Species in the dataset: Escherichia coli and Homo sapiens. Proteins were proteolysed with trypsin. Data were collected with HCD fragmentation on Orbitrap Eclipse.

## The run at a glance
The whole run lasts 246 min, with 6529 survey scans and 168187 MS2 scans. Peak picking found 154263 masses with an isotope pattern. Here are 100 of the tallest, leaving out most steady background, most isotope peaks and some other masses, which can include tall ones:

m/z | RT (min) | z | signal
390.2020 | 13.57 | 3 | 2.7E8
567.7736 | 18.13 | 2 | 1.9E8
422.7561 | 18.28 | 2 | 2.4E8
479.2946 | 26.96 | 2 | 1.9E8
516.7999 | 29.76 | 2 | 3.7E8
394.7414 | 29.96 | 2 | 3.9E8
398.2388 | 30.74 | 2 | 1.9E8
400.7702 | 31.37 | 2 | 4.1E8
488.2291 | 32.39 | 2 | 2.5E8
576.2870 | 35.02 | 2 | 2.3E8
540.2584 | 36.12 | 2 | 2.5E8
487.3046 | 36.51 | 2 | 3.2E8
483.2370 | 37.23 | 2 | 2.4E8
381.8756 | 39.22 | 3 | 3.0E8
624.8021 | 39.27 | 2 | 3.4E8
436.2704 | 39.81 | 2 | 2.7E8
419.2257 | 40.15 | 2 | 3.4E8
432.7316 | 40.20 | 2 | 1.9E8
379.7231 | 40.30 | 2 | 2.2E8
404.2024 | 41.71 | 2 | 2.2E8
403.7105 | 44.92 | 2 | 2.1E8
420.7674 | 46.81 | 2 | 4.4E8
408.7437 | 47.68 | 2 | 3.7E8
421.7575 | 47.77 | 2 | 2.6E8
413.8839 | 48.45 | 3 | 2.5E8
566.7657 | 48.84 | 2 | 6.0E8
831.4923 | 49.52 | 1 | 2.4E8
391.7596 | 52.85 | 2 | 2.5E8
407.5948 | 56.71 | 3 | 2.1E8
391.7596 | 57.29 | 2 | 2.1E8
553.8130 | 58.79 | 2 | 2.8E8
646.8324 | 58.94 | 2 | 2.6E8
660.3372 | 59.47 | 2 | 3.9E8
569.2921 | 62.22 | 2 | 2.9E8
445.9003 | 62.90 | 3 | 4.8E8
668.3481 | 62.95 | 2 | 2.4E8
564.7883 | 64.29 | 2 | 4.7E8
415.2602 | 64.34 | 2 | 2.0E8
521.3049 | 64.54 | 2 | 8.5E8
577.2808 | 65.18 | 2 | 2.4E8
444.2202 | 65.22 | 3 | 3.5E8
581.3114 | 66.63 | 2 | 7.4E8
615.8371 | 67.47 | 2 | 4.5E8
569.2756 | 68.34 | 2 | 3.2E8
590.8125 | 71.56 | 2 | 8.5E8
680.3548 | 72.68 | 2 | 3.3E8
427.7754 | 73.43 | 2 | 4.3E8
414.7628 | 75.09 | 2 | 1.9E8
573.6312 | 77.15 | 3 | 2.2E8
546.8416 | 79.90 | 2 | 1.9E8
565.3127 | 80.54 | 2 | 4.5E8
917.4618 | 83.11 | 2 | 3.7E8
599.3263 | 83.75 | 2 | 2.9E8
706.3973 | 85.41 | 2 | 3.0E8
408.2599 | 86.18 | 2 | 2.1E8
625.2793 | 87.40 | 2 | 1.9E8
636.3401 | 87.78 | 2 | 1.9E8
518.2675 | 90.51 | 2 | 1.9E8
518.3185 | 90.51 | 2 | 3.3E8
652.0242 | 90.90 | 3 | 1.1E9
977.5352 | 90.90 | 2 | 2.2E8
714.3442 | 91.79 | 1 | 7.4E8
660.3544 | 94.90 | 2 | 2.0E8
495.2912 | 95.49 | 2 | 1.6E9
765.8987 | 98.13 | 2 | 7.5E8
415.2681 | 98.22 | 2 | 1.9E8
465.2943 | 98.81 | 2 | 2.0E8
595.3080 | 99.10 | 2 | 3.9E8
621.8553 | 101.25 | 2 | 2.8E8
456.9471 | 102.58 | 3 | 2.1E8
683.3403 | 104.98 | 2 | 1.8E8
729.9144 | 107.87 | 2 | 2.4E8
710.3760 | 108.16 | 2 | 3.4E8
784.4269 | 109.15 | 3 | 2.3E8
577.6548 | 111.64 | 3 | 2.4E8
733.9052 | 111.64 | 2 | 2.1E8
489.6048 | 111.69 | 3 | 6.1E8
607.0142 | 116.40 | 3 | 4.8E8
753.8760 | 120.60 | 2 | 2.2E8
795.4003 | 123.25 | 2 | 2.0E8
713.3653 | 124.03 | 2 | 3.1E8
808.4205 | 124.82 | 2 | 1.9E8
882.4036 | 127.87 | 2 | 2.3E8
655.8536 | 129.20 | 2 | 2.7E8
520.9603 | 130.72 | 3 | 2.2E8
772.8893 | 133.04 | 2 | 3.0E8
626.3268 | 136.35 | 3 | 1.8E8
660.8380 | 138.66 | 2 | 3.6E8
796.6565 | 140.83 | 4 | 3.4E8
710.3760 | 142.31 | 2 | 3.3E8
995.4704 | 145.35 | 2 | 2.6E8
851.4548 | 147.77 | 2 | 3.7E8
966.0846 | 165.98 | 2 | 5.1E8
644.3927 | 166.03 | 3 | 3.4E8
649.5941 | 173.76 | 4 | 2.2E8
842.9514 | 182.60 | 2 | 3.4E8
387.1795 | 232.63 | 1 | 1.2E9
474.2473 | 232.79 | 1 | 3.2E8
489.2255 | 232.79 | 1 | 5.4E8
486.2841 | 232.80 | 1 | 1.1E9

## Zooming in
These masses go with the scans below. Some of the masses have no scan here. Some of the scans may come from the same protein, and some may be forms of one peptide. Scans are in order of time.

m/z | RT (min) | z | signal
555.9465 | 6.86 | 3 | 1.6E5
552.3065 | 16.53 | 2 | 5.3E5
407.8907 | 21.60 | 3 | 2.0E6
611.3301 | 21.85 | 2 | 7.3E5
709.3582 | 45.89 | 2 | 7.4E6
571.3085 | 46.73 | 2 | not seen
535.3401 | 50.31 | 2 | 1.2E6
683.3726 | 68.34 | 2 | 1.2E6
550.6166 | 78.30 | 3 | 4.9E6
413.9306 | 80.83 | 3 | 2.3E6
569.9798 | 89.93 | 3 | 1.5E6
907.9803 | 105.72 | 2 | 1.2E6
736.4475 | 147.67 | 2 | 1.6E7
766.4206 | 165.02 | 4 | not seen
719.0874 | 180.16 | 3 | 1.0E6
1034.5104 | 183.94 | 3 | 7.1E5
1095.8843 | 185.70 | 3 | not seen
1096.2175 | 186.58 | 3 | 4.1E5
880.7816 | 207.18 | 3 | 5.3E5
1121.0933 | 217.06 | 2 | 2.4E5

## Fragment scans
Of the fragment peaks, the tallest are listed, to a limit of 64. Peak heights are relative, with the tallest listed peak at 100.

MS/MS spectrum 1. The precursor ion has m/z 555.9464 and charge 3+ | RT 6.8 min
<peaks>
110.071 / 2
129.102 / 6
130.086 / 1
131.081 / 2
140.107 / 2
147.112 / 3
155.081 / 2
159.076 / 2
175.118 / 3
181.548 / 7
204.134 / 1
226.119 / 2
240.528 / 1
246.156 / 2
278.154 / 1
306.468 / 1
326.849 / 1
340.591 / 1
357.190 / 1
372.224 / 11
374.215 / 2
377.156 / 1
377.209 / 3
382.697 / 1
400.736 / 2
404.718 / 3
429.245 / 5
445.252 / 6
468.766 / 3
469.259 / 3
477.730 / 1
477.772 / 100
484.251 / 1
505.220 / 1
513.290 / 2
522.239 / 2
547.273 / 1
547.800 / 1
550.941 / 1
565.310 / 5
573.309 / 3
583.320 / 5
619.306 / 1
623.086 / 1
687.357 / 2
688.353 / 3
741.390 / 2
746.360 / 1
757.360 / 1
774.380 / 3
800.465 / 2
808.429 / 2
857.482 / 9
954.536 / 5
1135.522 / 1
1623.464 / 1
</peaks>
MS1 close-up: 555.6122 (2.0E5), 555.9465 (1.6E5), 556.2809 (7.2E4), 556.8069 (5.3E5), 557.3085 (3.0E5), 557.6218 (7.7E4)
Ranked matches:
- QQHQK[+56.0262]GQSNQAQAR picked at isotope +1 (40%)
- something unlisted (60%)
Peak assignments:
| m/z | ion |
|---|---|
| 175.118 | y1 |
| 246.156 | y2 |
| 374.215 | y3 |
| 445.252 | y4 |
| 573.309 | y5 |
| 687.357 | y6 |
| 774.380 | y7 |
| 522.239 | b4 |
| 357.190 | y3-NH3 |
| 757.360 | y7-NH3 |
| 377.156 | b3-NH3 |
| 505.220 | b4-NH3 |
| 688.353 | b5-H2O |
| 746.360 | b6-NH3 |
| 110.071 | immonium H |

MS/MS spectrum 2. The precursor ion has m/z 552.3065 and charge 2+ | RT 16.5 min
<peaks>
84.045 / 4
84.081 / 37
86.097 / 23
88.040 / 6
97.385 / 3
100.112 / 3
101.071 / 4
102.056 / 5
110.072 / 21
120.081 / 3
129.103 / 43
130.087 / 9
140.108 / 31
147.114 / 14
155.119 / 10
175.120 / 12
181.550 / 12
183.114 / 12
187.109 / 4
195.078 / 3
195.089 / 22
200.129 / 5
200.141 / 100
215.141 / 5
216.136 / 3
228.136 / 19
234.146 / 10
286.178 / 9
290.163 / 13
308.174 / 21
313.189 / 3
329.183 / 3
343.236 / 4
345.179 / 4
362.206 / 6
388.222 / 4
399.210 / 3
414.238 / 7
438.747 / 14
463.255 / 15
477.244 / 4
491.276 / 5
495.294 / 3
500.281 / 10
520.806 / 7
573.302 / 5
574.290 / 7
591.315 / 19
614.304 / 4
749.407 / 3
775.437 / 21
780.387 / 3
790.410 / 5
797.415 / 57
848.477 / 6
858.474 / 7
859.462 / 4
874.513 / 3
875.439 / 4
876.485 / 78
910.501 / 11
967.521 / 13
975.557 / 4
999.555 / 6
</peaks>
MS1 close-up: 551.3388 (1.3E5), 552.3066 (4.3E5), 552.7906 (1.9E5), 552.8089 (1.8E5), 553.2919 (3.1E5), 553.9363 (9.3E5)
Ranked matches:
- NITK[+56.0262]QTQSK (90%)
Peak assignments:
| m/z | ion |
|---|---|
| 147.114 | y1 |
| 234.146 | y2 |
| 362.206 | y3 |
| 463.255 | y4 |
| 591.315 | y5 |
| 775.437 | y6 |
| 388.222 | y6^2 |
| 876.485 | y7 |
| 438.747 | y7^2 |
| 495.294 | y8^2 |
| 228.136 | b2 |
| 329.183 | b3 |
| 129.103 | y1-H2O |
| 130.087 | y1-NH3 |
| 216.136 | y2-H2O |
| 345.179 | y3-NH3 |
| 573.302 | y5-H2O |
| 574.290 | y5-NH3 |
| 858.474 | y7-H2O |
| 859.462 | y7-NH3 |
| 200.141 | a2 |
| 215.141 | int(IT) |
| 286.178 | int(TK[+56.0262]) |
| 313.189 | int(K[+56.0262]Q) |
| 414.238 | int(TK[+56.0262]Q) |
| 84.045 | immonium Q-NH3 |
| 84.081 | immonium K-NH3 |
| 86.097 | immonium L/I |
| 101.071 | immonium Q |

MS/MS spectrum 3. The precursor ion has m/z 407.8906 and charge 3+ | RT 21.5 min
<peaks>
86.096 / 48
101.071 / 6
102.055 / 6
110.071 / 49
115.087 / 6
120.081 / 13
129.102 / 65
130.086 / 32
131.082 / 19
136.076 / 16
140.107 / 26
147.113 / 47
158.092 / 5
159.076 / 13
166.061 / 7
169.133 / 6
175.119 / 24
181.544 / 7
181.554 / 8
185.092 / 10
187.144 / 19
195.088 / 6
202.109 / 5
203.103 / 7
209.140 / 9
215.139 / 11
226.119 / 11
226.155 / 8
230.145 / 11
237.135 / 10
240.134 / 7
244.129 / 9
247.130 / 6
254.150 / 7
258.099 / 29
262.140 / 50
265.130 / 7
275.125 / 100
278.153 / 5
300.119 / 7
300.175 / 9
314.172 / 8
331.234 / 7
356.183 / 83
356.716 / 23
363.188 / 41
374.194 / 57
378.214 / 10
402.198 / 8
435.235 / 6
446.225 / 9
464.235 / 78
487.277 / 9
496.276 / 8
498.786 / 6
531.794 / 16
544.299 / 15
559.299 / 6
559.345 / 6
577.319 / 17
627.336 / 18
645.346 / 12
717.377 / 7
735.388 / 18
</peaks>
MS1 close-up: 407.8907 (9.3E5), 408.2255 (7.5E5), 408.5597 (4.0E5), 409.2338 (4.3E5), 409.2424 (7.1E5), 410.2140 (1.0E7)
Ranked matches:
- HHVLGTITTDK (99%)
Peak assignments:
| m/z | ion |
|---|---|
| 147.113 | y1 |
| 262.140 | y2 |
| 363.188 | y3 |
| 464.235 | y4 |
| 577.319 | y5 |
| 735.388 | y7 |
| 275.125 | b2 |
| 374.194 | b3 |
| 487.277 | b4 |
| 544.299 | b5 |
| 645.346 | b6 |
| 129.102 | y1-H2O |
| 130.086 | y1-NH3 |
| 244.129 | y2-H2O |
| 446.225 | y4-H2O |
| 717.377 | y7-H2O |
| 356.183 | b3-H2O |
| 627.336 | b6-H2O |
| 314.172 | b6-H2O^2 |
| 247.130 | a2 |
| 131.082 | int(GT-CO) |
| 159.076 | int(GT) |
| 185.092 | int(TT-H2O) |
| 187.144 | int(TI-CO) |
| 203.103 | int(TT) |
| 209.140 | int(HV-CO) |
| 215.139 | int(TI) |
| 237.135 | int(HV) |
| 86.096 | immonium L/I |
| 110.071 | immonium H |

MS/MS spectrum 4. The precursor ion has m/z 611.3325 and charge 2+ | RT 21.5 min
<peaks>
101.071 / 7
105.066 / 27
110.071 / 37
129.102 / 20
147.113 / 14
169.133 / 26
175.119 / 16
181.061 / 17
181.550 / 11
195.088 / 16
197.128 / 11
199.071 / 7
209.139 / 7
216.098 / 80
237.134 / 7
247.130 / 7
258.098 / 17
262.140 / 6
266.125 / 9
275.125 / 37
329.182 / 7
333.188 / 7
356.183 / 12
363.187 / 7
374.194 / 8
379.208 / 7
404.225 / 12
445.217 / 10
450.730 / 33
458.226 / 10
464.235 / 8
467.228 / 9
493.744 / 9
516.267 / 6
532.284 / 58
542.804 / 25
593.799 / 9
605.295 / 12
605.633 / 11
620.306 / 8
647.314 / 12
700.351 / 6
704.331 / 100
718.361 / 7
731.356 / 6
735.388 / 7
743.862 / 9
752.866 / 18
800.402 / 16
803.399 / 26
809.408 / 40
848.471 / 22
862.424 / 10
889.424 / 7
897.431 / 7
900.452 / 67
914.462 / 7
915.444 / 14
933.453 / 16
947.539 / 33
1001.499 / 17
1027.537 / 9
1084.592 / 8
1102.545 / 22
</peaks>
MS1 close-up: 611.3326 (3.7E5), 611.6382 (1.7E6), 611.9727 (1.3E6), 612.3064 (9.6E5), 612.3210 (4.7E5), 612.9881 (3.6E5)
Same neutral mass as scan 3, at another charge and at about the same time. The peaks in common include scan 3's b2, b3, y1, y2, y3, y4 and y7.
Ranked matches:
- HHVLGTITTDK (99%)
Peak assignments:
| m/z | ion |
|---|---|
| 147.113 | y1 |
| 262.140 | y2 |
| 363.187 | y3 |
| 464.235 | y4 |
| 735.388 | y7 |
| 848.471 | y8 |
| 947.539 | y9 |
| 1084.592 | y10 |
| 542.804 | y10^2 |
| 275.125 | b2 |
| 374.194 | b3 |
| 129.102 | y1-H2O |
| 718.361 | y7-NH3 |
| 356.183 | b3-H2O |
| 247.130 | a2 |
| 110.071 | immonium H |
Further peaks fit a co-eluting peptide: SQLGAHHTTPVGDGAAGTR, 3+, precursor 611.64. Ions: y1 175.119, b2 216.098, b3 329.182, y3 333.188, y4 404.225, y6 532.284, y7 647.314, y8 704.331, b7 731.356, y9 803.399, y10 900.452, b9 933.453, y11 1001.499, y12 1102.545

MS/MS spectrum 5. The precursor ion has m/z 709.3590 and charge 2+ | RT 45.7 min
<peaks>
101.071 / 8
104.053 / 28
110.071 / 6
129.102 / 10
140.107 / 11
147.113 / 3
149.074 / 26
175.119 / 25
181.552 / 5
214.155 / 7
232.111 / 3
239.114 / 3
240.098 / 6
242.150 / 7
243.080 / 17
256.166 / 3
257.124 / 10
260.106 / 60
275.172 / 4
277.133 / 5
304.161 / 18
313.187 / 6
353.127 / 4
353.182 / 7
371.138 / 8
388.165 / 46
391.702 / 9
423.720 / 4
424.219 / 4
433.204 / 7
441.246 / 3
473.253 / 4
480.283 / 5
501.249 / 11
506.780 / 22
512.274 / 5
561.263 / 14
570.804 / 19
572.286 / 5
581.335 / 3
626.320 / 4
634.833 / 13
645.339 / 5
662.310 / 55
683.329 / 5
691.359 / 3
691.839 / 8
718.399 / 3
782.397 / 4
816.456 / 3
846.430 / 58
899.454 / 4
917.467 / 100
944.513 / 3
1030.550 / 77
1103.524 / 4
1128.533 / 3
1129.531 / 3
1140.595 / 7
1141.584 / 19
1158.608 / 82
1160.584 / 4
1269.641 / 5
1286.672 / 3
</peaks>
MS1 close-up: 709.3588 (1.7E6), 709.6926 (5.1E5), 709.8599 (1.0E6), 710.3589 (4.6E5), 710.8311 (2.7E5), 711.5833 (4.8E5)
Ranked matches: none found

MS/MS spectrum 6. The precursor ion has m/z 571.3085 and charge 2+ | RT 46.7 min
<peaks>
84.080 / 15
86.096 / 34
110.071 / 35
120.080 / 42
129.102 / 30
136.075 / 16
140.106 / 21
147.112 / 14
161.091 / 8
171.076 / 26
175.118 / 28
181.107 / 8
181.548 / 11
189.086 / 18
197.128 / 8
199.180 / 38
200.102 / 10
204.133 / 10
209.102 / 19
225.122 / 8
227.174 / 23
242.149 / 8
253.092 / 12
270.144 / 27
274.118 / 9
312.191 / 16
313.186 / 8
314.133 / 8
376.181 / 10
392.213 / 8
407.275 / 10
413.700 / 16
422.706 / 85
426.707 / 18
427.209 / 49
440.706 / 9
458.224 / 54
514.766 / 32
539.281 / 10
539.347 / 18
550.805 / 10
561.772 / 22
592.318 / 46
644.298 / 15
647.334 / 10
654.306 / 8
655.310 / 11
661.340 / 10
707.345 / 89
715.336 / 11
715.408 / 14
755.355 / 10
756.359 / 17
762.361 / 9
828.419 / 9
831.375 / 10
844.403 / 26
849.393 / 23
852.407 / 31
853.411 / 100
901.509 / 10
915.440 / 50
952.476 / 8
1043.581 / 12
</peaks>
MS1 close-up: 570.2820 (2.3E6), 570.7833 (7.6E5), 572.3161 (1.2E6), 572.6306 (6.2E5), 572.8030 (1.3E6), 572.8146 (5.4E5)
Ranked matches:
- ILAHN[+0.9840]NFVGR (98%)
Peak assignments:
| m/z | ion |
|---|---|
| 175.118 | y1 |
| 592.318 | y5 |
| 707.345 | y6 |
| 844.403 | y7 |
| 422.706 | y7^2 |
| 915.440 | y8 |
| 458.224 | y8^2 |
| 514.766 | y9^2 |
| 227.174 | b2 |
| 199.180 | a2 |
| 181.107 | int(AH-CO) |
| 209.102 | int(AH) |
| 253.092 | int(HN[+0.9840]) |
| 86.096 | immonium L/I |
| 110.071 | immonium H |
| 120.080 | immonium F |

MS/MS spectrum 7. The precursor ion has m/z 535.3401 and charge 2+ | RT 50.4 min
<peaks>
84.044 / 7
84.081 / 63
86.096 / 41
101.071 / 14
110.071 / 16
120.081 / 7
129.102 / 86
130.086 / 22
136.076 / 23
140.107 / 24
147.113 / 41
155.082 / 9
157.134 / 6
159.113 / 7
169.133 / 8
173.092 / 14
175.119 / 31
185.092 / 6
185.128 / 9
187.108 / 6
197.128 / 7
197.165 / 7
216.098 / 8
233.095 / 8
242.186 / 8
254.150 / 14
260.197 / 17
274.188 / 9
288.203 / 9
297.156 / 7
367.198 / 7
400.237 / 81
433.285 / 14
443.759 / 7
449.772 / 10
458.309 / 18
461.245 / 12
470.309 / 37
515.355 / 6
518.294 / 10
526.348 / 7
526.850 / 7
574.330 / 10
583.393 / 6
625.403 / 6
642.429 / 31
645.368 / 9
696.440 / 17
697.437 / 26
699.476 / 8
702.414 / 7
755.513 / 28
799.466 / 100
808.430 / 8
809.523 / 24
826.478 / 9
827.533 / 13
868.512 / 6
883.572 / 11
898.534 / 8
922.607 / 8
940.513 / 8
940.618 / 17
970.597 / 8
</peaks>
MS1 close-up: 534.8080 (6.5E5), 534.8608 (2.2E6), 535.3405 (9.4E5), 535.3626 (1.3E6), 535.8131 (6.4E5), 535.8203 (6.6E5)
Ranked matches:
- VSQIK[+56.0262]K[+56.0262]VR (90%)
Peak assignments:
| m/z | ion |
|---|---|
| 175.119 | y1 |
| 274.188 | y2 |
| 458.309 | y3 |
| 642.429 | y4 |
| 755.513 | y5 |
| 883.572 | y6 |
| 970.597 | y7 |
| 187.108 | b2 |
| 625.403 | y4-NH3 |
| 297.156 | b3-H2O |
| 159.113 | a2 |
| 84.044 | immonium Q-NH3 |
| 86.096 | immonium L/I |
| 101.071 | immonium Q |

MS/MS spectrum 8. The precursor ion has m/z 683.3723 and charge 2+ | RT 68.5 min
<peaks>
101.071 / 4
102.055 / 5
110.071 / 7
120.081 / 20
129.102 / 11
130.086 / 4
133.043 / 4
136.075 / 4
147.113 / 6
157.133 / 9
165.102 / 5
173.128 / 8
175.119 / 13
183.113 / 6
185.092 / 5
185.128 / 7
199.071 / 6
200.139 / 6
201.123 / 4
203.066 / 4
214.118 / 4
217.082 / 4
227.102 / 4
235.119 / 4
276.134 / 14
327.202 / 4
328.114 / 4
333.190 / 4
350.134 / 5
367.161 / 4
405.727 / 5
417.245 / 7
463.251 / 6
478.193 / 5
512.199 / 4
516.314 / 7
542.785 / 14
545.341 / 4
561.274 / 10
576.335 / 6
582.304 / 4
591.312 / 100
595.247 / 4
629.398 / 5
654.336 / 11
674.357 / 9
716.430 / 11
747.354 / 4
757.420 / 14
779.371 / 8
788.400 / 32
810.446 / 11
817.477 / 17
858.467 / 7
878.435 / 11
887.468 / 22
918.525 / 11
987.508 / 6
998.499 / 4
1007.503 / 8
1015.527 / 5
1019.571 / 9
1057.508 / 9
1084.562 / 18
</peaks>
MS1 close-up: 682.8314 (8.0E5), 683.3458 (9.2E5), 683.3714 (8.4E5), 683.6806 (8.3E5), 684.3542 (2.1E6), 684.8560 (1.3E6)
Ranked matches:
- IAPPETPDSK[+56.0262]VR (90%)
Peak assignments:
| m/z | ion |
|---|---|
| 175.119 | y1 |
| 545.341 | y4 |
| 757.420 | y6 |
| 858.467 | y7 |
| 987.508 | y8 |
| 1084.562 | y9 |
| 542.785 | y9^2 |
| 591.312 | y10^2 |
| 185.128 | b2 |
| 582.304 | y10-H2O^2 |
| 157.133 | a2 |
| 102.055 | immonium E |

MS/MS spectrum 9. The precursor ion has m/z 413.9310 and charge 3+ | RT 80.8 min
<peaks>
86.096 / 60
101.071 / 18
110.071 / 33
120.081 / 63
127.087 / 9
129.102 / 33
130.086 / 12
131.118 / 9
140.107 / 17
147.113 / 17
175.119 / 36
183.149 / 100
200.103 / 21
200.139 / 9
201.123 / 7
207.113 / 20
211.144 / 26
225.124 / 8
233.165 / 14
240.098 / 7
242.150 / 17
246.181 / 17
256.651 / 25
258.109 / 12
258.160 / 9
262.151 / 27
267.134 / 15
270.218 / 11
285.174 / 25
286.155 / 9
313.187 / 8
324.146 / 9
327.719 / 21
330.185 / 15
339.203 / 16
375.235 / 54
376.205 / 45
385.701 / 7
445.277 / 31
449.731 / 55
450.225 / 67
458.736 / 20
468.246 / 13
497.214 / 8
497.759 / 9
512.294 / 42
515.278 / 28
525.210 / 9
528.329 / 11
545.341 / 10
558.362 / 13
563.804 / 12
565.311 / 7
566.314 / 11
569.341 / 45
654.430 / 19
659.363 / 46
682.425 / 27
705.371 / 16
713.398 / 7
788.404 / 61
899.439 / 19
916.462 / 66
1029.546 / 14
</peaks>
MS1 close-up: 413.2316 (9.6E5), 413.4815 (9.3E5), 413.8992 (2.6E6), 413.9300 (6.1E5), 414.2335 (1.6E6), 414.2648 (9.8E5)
Ranked matches:
- K[+56.0262]IRDILAQVK (90%)
Peak assignments:
| m/z | ion |
|---|---|
| 147.113 | y1 |
| 246.181 | y2 |
| 445.277 | y4 |
| 558.362 | y5 |
| 528.329 | y9^2 |
| 569.341 | b4 |
| 285.174 | b4^2 |
| 682.425 | b5 |
| 129.102 | y1-H2O |
| 130.086 | y1-NH3 |
| 270.218 | a2 |
| 654.430 | a5 |
| 313.187 | int(LAQ) |
| 86.096 | immonium L/I |
| 101.071 | immonium Q |

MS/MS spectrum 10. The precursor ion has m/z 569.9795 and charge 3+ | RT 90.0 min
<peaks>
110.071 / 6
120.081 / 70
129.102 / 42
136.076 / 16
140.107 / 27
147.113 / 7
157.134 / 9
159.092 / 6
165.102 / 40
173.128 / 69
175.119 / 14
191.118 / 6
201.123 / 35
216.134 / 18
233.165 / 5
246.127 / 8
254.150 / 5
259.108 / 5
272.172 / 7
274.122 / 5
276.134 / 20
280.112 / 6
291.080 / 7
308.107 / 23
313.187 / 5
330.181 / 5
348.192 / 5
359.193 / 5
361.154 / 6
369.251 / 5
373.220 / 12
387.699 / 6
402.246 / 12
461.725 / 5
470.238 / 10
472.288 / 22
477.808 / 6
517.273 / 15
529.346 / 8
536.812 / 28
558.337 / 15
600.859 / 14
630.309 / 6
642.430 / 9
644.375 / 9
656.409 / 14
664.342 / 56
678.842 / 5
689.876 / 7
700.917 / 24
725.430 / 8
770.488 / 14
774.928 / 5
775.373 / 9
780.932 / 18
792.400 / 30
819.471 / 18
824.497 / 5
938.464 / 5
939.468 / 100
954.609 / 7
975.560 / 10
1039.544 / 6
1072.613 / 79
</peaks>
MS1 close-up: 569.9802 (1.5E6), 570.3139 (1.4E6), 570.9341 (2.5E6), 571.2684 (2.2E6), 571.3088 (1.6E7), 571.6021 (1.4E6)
Ranked matches:
- FC[+57.0215]LSKPGVYK[+56.0262]VTPR (90%)
Peak assignments:
| m/z | ion |
|---|---|
| 175.119 | y1 |
| 272.172 | y2 |
| 373.220 | y3 |
| 472.288 | y4 |
| 656.409 | y5 |
| 819.471 | y6 |
| 975.560 | y8 |
| 1072.613 | y9 |
| 536.812 | y9^2 |
| 600.859 | y10^2 |
| 644.375 | y11^2 |
| 700.917 | y12^2 |
| 780.932 | y13^2 |
| 308.107 | b2 |
| 280.112 | a2 |
| 254.150 | int(PGV) |
| 313.187 | int(SKP) |
| 361.154 | int(C[+57.0215]LS) |
| 120.081 | immonium F |
| 136.076 | immonium Y |

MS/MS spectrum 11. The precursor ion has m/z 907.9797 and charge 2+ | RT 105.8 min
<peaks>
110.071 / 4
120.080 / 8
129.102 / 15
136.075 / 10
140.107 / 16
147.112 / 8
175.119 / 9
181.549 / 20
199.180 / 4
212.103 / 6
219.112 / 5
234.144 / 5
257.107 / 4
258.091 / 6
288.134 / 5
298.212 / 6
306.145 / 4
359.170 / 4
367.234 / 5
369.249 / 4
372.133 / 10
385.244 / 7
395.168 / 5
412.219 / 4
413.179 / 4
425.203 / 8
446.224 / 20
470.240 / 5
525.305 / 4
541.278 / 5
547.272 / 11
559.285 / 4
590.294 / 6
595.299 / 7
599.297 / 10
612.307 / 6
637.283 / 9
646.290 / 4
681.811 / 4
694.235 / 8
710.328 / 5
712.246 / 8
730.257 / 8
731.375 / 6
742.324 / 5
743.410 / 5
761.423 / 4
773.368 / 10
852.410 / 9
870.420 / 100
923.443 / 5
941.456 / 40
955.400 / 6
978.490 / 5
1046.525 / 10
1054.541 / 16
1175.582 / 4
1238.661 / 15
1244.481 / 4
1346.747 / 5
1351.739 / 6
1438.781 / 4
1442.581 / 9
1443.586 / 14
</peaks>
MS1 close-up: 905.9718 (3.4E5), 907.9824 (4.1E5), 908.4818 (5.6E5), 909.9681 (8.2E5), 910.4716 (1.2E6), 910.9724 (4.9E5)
Ranked matches:
- FASASIK[+56.0262]IAPPETPDSK (90%)
Peak assignments:
| m/z | ion |
|---|---|
| 147.112 | y1 |
| 234.144 | y2 |
| 446.224 | y4 |
| 547.272 | y5 |
| 773.368 | y7 |
| 870.420 | y8 |
| 941.456 | y9 |
| 1054.541 | y10 |
| 1238.661 | y11 |
| 1351.739 | y12 |
| 1438.781 | y13 |
| 219.112 | b2 |
| 306.145 | b3 |
| 761.423 | b7 |
| 129.102 | y1-H2O |
| 852.410 | y8-H2O |
| 923.443 | y9-H2O |
| 288.134 | b3-H2O |
| 359.170 | b4-H2O |
| 559.285 | b6-H2O |
| 743.410 | b7-H2O |
| 298.212 | int(IK[+56.0262]) |
| 367.234 | int(SIK[+56.0262]-H2O) |
| 369.249 | int(K[+56.0262]IA) |
| 385.244 | int(SIK[+56.0262]) |
| 425.203 | int(PPET) |
| 637.283 | int(PPETPD) |
| 120.080 | immonium F |

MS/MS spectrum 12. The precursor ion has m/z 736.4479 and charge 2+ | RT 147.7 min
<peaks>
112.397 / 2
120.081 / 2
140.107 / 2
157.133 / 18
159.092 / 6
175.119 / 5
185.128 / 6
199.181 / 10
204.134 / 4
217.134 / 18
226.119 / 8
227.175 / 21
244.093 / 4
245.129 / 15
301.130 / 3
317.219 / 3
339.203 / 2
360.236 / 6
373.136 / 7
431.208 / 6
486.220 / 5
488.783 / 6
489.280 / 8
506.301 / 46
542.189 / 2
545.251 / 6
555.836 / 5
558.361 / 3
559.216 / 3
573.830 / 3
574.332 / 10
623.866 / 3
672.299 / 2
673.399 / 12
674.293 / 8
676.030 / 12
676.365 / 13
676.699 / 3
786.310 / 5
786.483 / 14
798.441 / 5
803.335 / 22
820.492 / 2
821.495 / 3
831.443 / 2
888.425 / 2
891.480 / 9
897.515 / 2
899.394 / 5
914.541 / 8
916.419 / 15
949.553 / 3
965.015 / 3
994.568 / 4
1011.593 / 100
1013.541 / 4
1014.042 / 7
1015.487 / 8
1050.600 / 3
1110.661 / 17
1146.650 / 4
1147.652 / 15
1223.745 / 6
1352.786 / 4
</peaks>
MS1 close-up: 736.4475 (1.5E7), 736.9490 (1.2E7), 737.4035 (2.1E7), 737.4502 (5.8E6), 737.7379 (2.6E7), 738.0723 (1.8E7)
Ranked matches:
- LLVPTQYVGAIIGK (90%)
Peak assignments:
| m/z | ion |
|---|---|
| 204.134 | y2 |
| 317.219 | y3 |
| 558.361 | y6 |
| 820.492 | y8 |
| 1146.650 | y11 |
| 573.830 | y11^2 |
| 227.175 | b2 |
| 914.541 | b8 |
| 798.441 | b7-NH3 |
| 897.515 | b8-NH3 |
| 199.181 | a2 |

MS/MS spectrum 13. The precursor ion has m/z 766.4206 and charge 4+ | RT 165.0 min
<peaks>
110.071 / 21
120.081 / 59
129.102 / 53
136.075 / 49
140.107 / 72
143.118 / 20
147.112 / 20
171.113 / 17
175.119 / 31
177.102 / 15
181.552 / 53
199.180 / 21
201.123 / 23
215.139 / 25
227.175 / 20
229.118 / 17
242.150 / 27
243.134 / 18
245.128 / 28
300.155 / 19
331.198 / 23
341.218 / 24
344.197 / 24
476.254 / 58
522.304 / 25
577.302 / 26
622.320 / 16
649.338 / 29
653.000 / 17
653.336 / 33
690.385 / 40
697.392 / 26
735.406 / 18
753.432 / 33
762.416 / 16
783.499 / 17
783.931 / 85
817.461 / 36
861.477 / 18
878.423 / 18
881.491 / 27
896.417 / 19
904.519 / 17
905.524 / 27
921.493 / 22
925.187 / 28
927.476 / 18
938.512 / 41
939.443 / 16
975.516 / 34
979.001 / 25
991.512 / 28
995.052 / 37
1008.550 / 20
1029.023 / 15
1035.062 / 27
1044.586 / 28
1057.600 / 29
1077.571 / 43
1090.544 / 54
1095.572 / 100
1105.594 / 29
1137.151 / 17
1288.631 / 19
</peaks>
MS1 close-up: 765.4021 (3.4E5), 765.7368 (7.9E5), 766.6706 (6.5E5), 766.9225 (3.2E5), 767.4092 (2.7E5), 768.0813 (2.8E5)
Ranked matches:
- LKEFMPPGLQELIPFVKPAPIEQEPSK (90%)
Peak assignments:
| m/z | ion |
|---|---|
| 147.112 | y1 |
| 331.198 | y3 |
| 927.476 | y8 |
| 1095.572 | y10 |
| 735.406 | y13^2 |
| 783.931 | y14^2 |
| 649.338 | b5 |
| 129.102 | y1-H2O |
| 1077.571 | y10-H2O |
| 344.197 | int(PFV) |
| 622.320 | int(PPGLQE) |
| 120.081 | immonium F |

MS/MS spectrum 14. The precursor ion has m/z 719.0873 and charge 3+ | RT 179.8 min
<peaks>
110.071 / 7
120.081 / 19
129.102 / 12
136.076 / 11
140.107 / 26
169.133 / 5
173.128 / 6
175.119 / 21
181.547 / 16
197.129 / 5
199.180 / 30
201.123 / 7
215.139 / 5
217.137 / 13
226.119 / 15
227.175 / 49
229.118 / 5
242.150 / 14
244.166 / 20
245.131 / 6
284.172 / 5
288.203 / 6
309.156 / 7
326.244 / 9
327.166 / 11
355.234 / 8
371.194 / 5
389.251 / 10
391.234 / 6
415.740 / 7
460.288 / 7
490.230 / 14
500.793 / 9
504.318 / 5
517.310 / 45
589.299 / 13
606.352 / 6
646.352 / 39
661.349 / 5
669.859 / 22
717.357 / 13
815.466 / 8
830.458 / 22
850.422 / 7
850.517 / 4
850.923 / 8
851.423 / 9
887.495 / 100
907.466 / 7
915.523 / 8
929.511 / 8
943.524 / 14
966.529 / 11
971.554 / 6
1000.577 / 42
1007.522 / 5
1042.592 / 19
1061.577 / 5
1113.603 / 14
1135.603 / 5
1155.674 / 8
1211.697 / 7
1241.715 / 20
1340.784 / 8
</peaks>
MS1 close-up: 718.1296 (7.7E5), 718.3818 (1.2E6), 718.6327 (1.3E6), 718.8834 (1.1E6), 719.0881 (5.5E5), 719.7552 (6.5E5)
Relative to scan 12, the neutral mass is about 683.36 Da heavier. The peaks in common include that scan's b2. Moved by the same mass: that scan's y2 to 887.495 (y8 here), y3 to 1000.577 (y9 here), y6 to 1241.715 (y12 here).
Ranked matches:
- LLVPTQYVGAIIGK[+56.0262]EGATIR (90%)
Peak assignments:
| m/z | ion |
|---|---|
| 175.119 | y1 |
| 288.203 | y2 |
| 389.251 | y3 |
| 460.288 | y4 |
| 517.310 | y5 |
| 646.352 | y6 |
| 415.740 | y7^2 |
| 887.495 | y8 |
| 1000.577 | y9 |
| 500.793 | y9^2 |
| 1241.715 | y12 |
| 1340.784 | y13 |
| 227.175 | b2 |
| 326.244 | b3 |
| 815.466 | b7 |
| 971.554 | b9 |
| 1042.592 | b10 |
| 1155.674 | b11 |
| 199.180 | a2 |
| 169.133 | int(VP-CO) |
| 197.129 | int(VP) |
| 215.139 | int(TI) |
| 242.150 | int(GK[+56.0262]) |
| 309.156 | int(PTQ-H2O) |
| 327.166 | int(PTQ) |
| 355.234 | int(IGK[+56.0262]) |
| 371.194 | int(GK[+56.0262]E) |
| 490.230 | int(PTQY) |
| 589.299 | int(PTQYV) |
| 136.076 | immonium Y |

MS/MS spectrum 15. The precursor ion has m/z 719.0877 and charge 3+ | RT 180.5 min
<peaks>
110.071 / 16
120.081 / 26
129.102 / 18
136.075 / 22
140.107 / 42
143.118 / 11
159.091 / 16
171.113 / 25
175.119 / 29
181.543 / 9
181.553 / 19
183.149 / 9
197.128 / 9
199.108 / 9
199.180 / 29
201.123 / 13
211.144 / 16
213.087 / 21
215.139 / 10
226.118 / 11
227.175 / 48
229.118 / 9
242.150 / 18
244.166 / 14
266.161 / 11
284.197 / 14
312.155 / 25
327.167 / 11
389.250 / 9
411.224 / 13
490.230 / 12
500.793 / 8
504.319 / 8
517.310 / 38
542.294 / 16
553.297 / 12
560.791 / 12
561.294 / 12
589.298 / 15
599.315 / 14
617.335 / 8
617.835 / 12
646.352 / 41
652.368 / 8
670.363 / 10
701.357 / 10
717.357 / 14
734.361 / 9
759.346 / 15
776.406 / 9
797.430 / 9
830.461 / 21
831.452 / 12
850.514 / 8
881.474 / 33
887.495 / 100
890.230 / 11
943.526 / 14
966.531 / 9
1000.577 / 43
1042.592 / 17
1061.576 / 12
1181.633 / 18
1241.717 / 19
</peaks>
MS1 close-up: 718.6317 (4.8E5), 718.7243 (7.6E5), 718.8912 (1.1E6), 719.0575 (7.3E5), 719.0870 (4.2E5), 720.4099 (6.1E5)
Same precursor as scan 14. Recurring here: scan 14's y1, y3, y5, y6, y8, y9, y9^2 and y12.
Ranked matches:
- LLVPTQYVGAIIGK[+56.0262]EGATIR (90%)
Peak assignments:
| m/z | ion |
|---|---|
| 175.119 | y1 |
| 389.250 | y3 |
| 517.310 | y5 |
| 646.352 | y6 |
| 887.495 | y8 |
| 1000.577 | y9 |
| 500.793 | y9^2 |
| 1241.717 | y12 |
| 227.175 | b2 |
| 1042.592 | b10 |
| 199.180 | a2 |
| 242.150 | int(GAI) |
| 284.197 | int(IIG) |
| 327.167 | int(PTQ) |
| 490.230 | int(PTQY) |
| 589.298 | int(PTQYV) |
| 136.075 | immonium Y |

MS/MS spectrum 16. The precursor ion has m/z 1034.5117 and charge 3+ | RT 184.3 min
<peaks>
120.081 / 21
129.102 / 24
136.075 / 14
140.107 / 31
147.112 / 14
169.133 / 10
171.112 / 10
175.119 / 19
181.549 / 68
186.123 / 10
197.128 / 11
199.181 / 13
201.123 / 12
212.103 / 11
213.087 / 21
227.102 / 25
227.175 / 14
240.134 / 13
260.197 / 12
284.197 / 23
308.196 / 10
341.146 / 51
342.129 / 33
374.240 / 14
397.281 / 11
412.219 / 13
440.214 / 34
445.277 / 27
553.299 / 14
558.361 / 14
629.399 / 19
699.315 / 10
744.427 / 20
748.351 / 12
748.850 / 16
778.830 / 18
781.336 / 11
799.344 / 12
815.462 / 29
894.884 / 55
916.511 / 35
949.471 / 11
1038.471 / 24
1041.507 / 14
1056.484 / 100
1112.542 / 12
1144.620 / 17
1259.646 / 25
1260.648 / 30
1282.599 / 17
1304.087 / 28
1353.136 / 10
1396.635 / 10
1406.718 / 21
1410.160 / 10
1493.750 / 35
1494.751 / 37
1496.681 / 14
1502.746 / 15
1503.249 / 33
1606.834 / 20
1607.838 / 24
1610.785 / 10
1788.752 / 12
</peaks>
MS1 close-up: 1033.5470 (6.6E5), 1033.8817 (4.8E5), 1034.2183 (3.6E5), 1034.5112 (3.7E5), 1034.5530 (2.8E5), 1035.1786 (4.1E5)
Ranked matches:
- KEPVGDDESVPENVLSFDDLTADALANLK (99%)
Peak assignments:
| m/z | ion |
|---|---|
| 147.112 | y1 |
| 260.197 | y2 |
| 374.240 | y3 |
| 445.277 | y4 |
| 558.361 | y5 |
| 629.399 | y6 |
| 744.427 | y7 |
| 815.462 | y8 |
| 916.511 | y9 |
| 1144.620 | y11 |
| 1259.646 | y12 |
| 1406.718 | y13 |
| 1493.750 | y14 |
| 1606.834 | y15 |
| 1056.484 | b10 |
| 1396.635 | b13 |
| 748.351 | b14^2 |
| 129.102 | y1-H2O |
| 240.134 | b2-H2O |
| 1038.471 | b10-H2O |
| 341.146 | int(PEN) |
| 440.214 | int(VPEN) |
| 553.299 | int(PENVL) |
| 120.081 | immonium F |
| 748.850 | b14^2 M+1 |
| 1260.648 | y12 M+1 |
| 1494.751 | y14 M+1 |
| 1607.838 | y15 M+1 |

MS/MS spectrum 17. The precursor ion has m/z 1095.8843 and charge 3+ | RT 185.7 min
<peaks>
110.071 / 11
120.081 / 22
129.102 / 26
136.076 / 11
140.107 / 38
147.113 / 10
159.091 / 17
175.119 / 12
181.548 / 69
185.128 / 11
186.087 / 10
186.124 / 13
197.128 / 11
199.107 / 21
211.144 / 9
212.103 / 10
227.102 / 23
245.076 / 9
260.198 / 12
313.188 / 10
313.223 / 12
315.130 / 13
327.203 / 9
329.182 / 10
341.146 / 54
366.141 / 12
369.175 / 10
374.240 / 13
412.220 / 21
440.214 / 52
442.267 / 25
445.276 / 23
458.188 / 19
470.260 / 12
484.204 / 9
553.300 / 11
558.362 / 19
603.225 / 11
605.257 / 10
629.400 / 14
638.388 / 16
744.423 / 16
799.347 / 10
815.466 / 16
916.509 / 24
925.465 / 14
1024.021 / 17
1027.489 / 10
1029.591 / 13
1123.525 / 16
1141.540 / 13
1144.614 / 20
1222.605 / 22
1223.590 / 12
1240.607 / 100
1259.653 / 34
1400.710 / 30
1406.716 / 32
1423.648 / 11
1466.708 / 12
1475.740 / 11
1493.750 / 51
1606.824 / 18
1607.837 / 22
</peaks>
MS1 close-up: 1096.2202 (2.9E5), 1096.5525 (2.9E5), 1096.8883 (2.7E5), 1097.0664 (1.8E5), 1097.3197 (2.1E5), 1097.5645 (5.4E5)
Relative to scan 16, the neutral mass is about 184.12 Da heavier. Recurring here: scan 16's y7, y8, y9, y11, y12, y13, y14 and y15. Moved by the same mass: scan 16's b10 to 1240.607 (b11 here).
Ranked matches:
- KK[+56.0262]EPVGDDESVPENVLSFDDLTADALANLK (50%)
- K[+56.0262]KEPVGDDESVPENVLSFDDLTADALANLK (35%)
Too few site-determining ions to place the modification firmly.
Peak assignments, taking the likeliest candidate:
| m/z | ion |
|---|---|
| 147.113 | y1 |
| 260.198 | y2 |
| 374.240 | y3 |
| 445.276 | y4 |
| 558.362 | y5 |
| 629.400 | y6 |
| 744.423 | y7 |
| 815.466 | y8 |
| 916.509 | y9 |
| 1029.591 | y10 |
| 1144.614 | y11 |
| 1259.653 | y12 |
| 1406.716 | y13 |
| 1493.750 | y14 |
| 1606.824 | y15 |
| 313.223 | b2 |
| 442.267 | b3 |
| 638.388 | b5 |
| 925.465 | b8 |
| 1141.540 | b10 |
| 1240.607 | b11 |
| 1466.708 | b13 |
| 129.102 | y1-H2O |
| 1475.740 | y14-H2O |
| 1123.525 | b10-H2O |
| 1222.605 | b11-H2O |
| 1223.590 | b11-NH3 |
| 185.128 | int(AL) |
| 186.087 | int(AN) |
| 197.128 | int(PV) |
| 199.107 | int(EP-CO) |
| 227.102 | int(EP) |
| 245.076 | int(DE) |
| 327.203 | int(NVL) |
| 341.146 | int(PEN) |
| 369.175 | int(PVGD) |
| 440.214 | int(VPEN) |
| 484.204 | int(PVGDD) |
| 553.300 | int(PENVL) |
| 120.081 | immonium F |
| 1607.837 | y15 M+1 |

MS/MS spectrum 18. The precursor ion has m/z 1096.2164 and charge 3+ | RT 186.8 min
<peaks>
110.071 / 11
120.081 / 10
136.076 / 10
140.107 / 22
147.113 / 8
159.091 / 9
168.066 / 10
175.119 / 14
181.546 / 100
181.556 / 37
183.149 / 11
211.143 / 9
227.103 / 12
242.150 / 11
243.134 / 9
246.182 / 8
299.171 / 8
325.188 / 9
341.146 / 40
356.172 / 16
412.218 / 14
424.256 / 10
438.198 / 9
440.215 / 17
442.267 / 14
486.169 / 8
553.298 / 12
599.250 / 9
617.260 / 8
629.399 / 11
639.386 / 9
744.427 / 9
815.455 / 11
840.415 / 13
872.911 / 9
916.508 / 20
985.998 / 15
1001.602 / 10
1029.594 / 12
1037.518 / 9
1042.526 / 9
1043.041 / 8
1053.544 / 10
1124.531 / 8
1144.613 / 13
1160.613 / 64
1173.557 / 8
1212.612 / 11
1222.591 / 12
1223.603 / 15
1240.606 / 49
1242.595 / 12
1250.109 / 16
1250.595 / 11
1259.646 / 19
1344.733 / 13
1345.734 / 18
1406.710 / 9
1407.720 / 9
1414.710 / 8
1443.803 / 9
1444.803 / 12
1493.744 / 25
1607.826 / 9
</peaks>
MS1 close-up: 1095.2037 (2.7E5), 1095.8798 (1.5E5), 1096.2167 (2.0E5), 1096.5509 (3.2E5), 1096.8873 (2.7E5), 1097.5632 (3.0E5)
Ranked matches:
- K[+56.0262]KEPVGDDESVPENVLSFDDLTADALANLK picked at isotope +1 (35%)
- something unlisted (65%)
Peak assignments:
| m/z | ion |
|---|---|
| 147.113 | y1 |
| 629.399 | y6 |
| 744.427 | y7 |
| 815.455 | y8 |
| 916.508 | y9 |
| 1029.594 | y10 |
| 1144.613 | y11 |
| 1259.646 | y12 |
| 1406.710 | y13 |
| 1493.744 | y14 |
| 442.267 | b3 |
| 1240.606 | b11 |
| 840.415 | b15^2 |
| 424.256 | b3-H2O |
| 1222.591 | b11-H2O |
| 1212.612 | a11 |
| 299.171 | int(LAN) |
| 341.146 | int(PEN) |
| 440.215 | int(VPEN) |
| 553.298 | int(PENVL) |
| 120.081 | immonium F |
| 1223.603 | b11-H2O M+1 |
| 1407.720 | y13 M+1 |

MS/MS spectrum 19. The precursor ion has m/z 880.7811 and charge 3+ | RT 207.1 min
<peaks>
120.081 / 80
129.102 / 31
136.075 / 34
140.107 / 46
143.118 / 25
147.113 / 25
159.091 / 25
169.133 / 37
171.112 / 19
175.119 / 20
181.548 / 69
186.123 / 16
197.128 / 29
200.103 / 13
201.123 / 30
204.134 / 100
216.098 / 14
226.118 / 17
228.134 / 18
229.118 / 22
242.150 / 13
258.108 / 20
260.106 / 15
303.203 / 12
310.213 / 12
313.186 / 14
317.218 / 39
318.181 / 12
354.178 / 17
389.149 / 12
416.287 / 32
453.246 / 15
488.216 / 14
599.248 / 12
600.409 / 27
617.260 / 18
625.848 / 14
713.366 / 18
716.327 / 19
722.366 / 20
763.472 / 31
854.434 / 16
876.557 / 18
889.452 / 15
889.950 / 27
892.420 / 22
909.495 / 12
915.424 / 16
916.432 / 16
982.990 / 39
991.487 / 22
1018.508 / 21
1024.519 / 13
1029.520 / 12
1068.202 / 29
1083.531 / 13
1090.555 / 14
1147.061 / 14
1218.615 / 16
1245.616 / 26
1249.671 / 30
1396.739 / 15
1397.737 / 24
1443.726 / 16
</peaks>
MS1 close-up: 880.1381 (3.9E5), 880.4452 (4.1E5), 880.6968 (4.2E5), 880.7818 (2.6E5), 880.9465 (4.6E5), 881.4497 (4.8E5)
Ranked matches:
- EVMQEVAQLSQFDEELYK[+56.0262]VIGK picked at isotope +1 (90%)
Peak assignments:
| m/z | ion |
|---|---|
| 147.113 | y1 |
| 204.134 | y2 |
| 317.218 | y3 |
| 416.287 | y4 |
| 600.409 | y5 |
| 763.472 | y6 |
| 876.557 | y7 |
| 1249.671 | y10 |
| 1396.739 | y11 |
| 229.118 | b2 |
| 488.216 | b4 |
| 617.260 | b5 |
| 716.327 | b6 |
| 915.424 | b8 |
| 1218.615 | b20^2 |
| 129.102 | y1-H2O |
| 186.123 | y2-H2O |
| 599.248 | b5-H2O |
| 201.123 | a2 |
| 313.186 | int(AQL) |
| 389.149 | int(MQE) |
| 120.081 | immonium F |
| 136.075 | immonium Y |
| 916.432 | b8 M+1 |
| 1397.737 | y11 M+1 |

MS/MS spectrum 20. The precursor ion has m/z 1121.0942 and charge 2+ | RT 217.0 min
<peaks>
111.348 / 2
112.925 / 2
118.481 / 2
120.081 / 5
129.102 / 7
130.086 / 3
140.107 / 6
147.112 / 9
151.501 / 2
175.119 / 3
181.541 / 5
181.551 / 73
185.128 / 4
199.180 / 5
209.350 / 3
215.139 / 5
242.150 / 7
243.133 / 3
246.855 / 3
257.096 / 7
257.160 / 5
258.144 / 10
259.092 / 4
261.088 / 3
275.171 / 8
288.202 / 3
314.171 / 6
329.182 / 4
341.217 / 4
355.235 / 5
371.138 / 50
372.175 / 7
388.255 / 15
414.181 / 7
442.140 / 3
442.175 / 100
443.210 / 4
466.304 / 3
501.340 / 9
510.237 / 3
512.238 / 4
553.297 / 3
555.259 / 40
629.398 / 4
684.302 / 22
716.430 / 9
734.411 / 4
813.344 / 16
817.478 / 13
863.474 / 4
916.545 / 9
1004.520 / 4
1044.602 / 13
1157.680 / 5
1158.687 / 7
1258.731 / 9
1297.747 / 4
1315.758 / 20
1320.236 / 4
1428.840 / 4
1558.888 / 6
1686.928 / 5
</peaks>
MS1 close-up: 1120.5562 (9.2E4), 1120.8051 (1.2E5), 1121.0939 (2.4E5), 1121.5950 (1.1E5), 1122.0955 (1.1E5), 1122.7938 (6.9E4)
Ranked matches:
- C[+39.9949]LNALEELGTLQVTSQILQK (75%)
- something unlisted (25%)
Peak assignments:
| m/z | ion |
|---|---|
| 147.112 | y1 |
| 275.171 | y2 |
| 388.255 | y3 |
| 501.340 | y4 |
| 629.398 | y5 |
| 716.430 | y6 |
| 817.478 | y7 |
| 916.545 | y8 |
| 1044.602 | y9 |
| 1157.680 | y10 |
| 1258.731 | y11 |
| 1315.758 | y12 |
| 1428.840 | y13 |
| 1686.928 | y15 |
| 257.096 | b2 |
| 371.138 | b3 |
| 442.175 | b4 |
| 555.259 | b5 |
| 684.302 | b6 |
| 813.344 | b7 |
| 129.102 | y1-H2O |
| 130.086 | y1-NH3 |
| 257.160 | y2-H2O |
| 258.144 | y2-NH3 |
| 1297.747 | y12-H2O |
| 414.181 | a4 |
| 185.128 | int(AL) |
| 215.139 | int(TL) |
| 242.150 | int(LQ) |
| 243.133 | int(LE) |
| 259.092 | int(EE) |
| 314.171 | int(ALE) |
| 329.182 | int(QVT) |
| 341.217 | int(LQV) |
| 355.235 | int(QIL) |
| 372.175 | int(LEE) |
| 443.210 | int(ALEE) |
| 1158.687 | y10 M+1 |

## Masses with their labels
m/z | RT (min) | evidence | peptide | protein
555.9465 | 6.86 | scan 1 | QQHQK[+56.0262]GQSNQAQAR picked at isotope +1 (only a guess) | IGF2BP1, if the peptide is right
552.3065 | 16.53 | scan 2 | NITK[+56.0262]QTQSK | IGF2BP1 (or a close relative)
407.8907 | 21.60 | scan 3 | HHVLGTITTDK | NOMO1 (or a close relative)
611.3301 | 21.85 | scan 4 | HHVLGTITTDK | NOMO1 (or a close relative)
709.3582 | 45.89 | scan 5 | unassigned | -
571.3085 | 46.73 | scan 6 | ILAHN[+0.9840]NFVGR | IGF2BP1 (or a close relative)
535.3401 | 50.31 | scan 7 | VSQIK[+56.0262]K[+56.0262]VR | SARS1
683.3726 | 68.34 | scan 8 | IAPPETPDSK[+56.0262]VR | IGF2BP1
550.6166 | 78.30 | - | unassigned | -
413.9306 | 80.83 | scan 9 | K[+56.0262]IRDILAQVK | IGF2BP1
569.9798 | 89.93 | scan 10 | FC[+57.0215]LSKPGVYK[+56.0262]VTPR | NOMO1 (or a close relative)
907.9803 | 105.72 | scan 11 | FASASIK[+56.0262]IAPPETPDSK | IGF2BP1
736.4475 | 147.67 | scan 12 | LLVPTQYVGAIIGK | IGF2BP1
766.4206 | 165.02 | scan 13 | LKEFMPPGLQELIPFVKPAPIEQEPSK | SARS1
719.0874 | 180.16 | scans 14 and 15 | LLVPTQYVGAIIGK[+56.0262]EGATIR | IGF2BP1
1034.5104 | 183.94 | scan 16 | KEPVGDDESVPENVLSFDDLTADALANLK | SARS1
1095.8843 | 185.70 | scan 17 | KK[+56.0262]EPVGDDESVPENVLSFDDLTADALANLK (site uncertain) | SARS1
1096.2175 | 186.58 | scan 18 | K[+56.0262]KEPVGDDESVPENVLSFDDLTADALANLK picked at isotope +1 (only a guess) | SARS1, if the peptide is right
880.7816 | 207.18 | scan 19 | EVMQEVAQLSQFDEELYK[+56.0262]VIGK picked at isotope +1 | SARS1
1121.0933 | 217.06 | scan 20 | C[+39.9949]LNALEELGTLQVTSQILQK (uncertain) | HDGFL2, if the peptide is right

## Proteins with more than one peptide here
- Scans 2, 6, 8, 9, 11, 12, 14 and 15: 7 peptides of Insulin-like growth factor 2 mRNA-binding protein 1 (IGF2BP1, Q9NZI8). These scans cover residues 200-228, 281-290, 434-452 and 552-561 of its 577 residues. 2 of the peptides could also come from a close relative. Scan 1 may belong here too.
- Scans 3, 4 and 10: 2 peptides of BOS complex subunit NOMO1 (NOMO1, Q15155). These scans cover residues 626-639 and 666-676 of its 1222 residues. Each could also come from a close relative.
- Scans 7, 13, 16, 17 and 19: 5 peptides of Serine--tRNA ligase, cytoplasmic (SARS1, P49591). These scans cover residues 70-107, 232-253 and 456-482 of its 514 residues. Scan 18 may belong here too.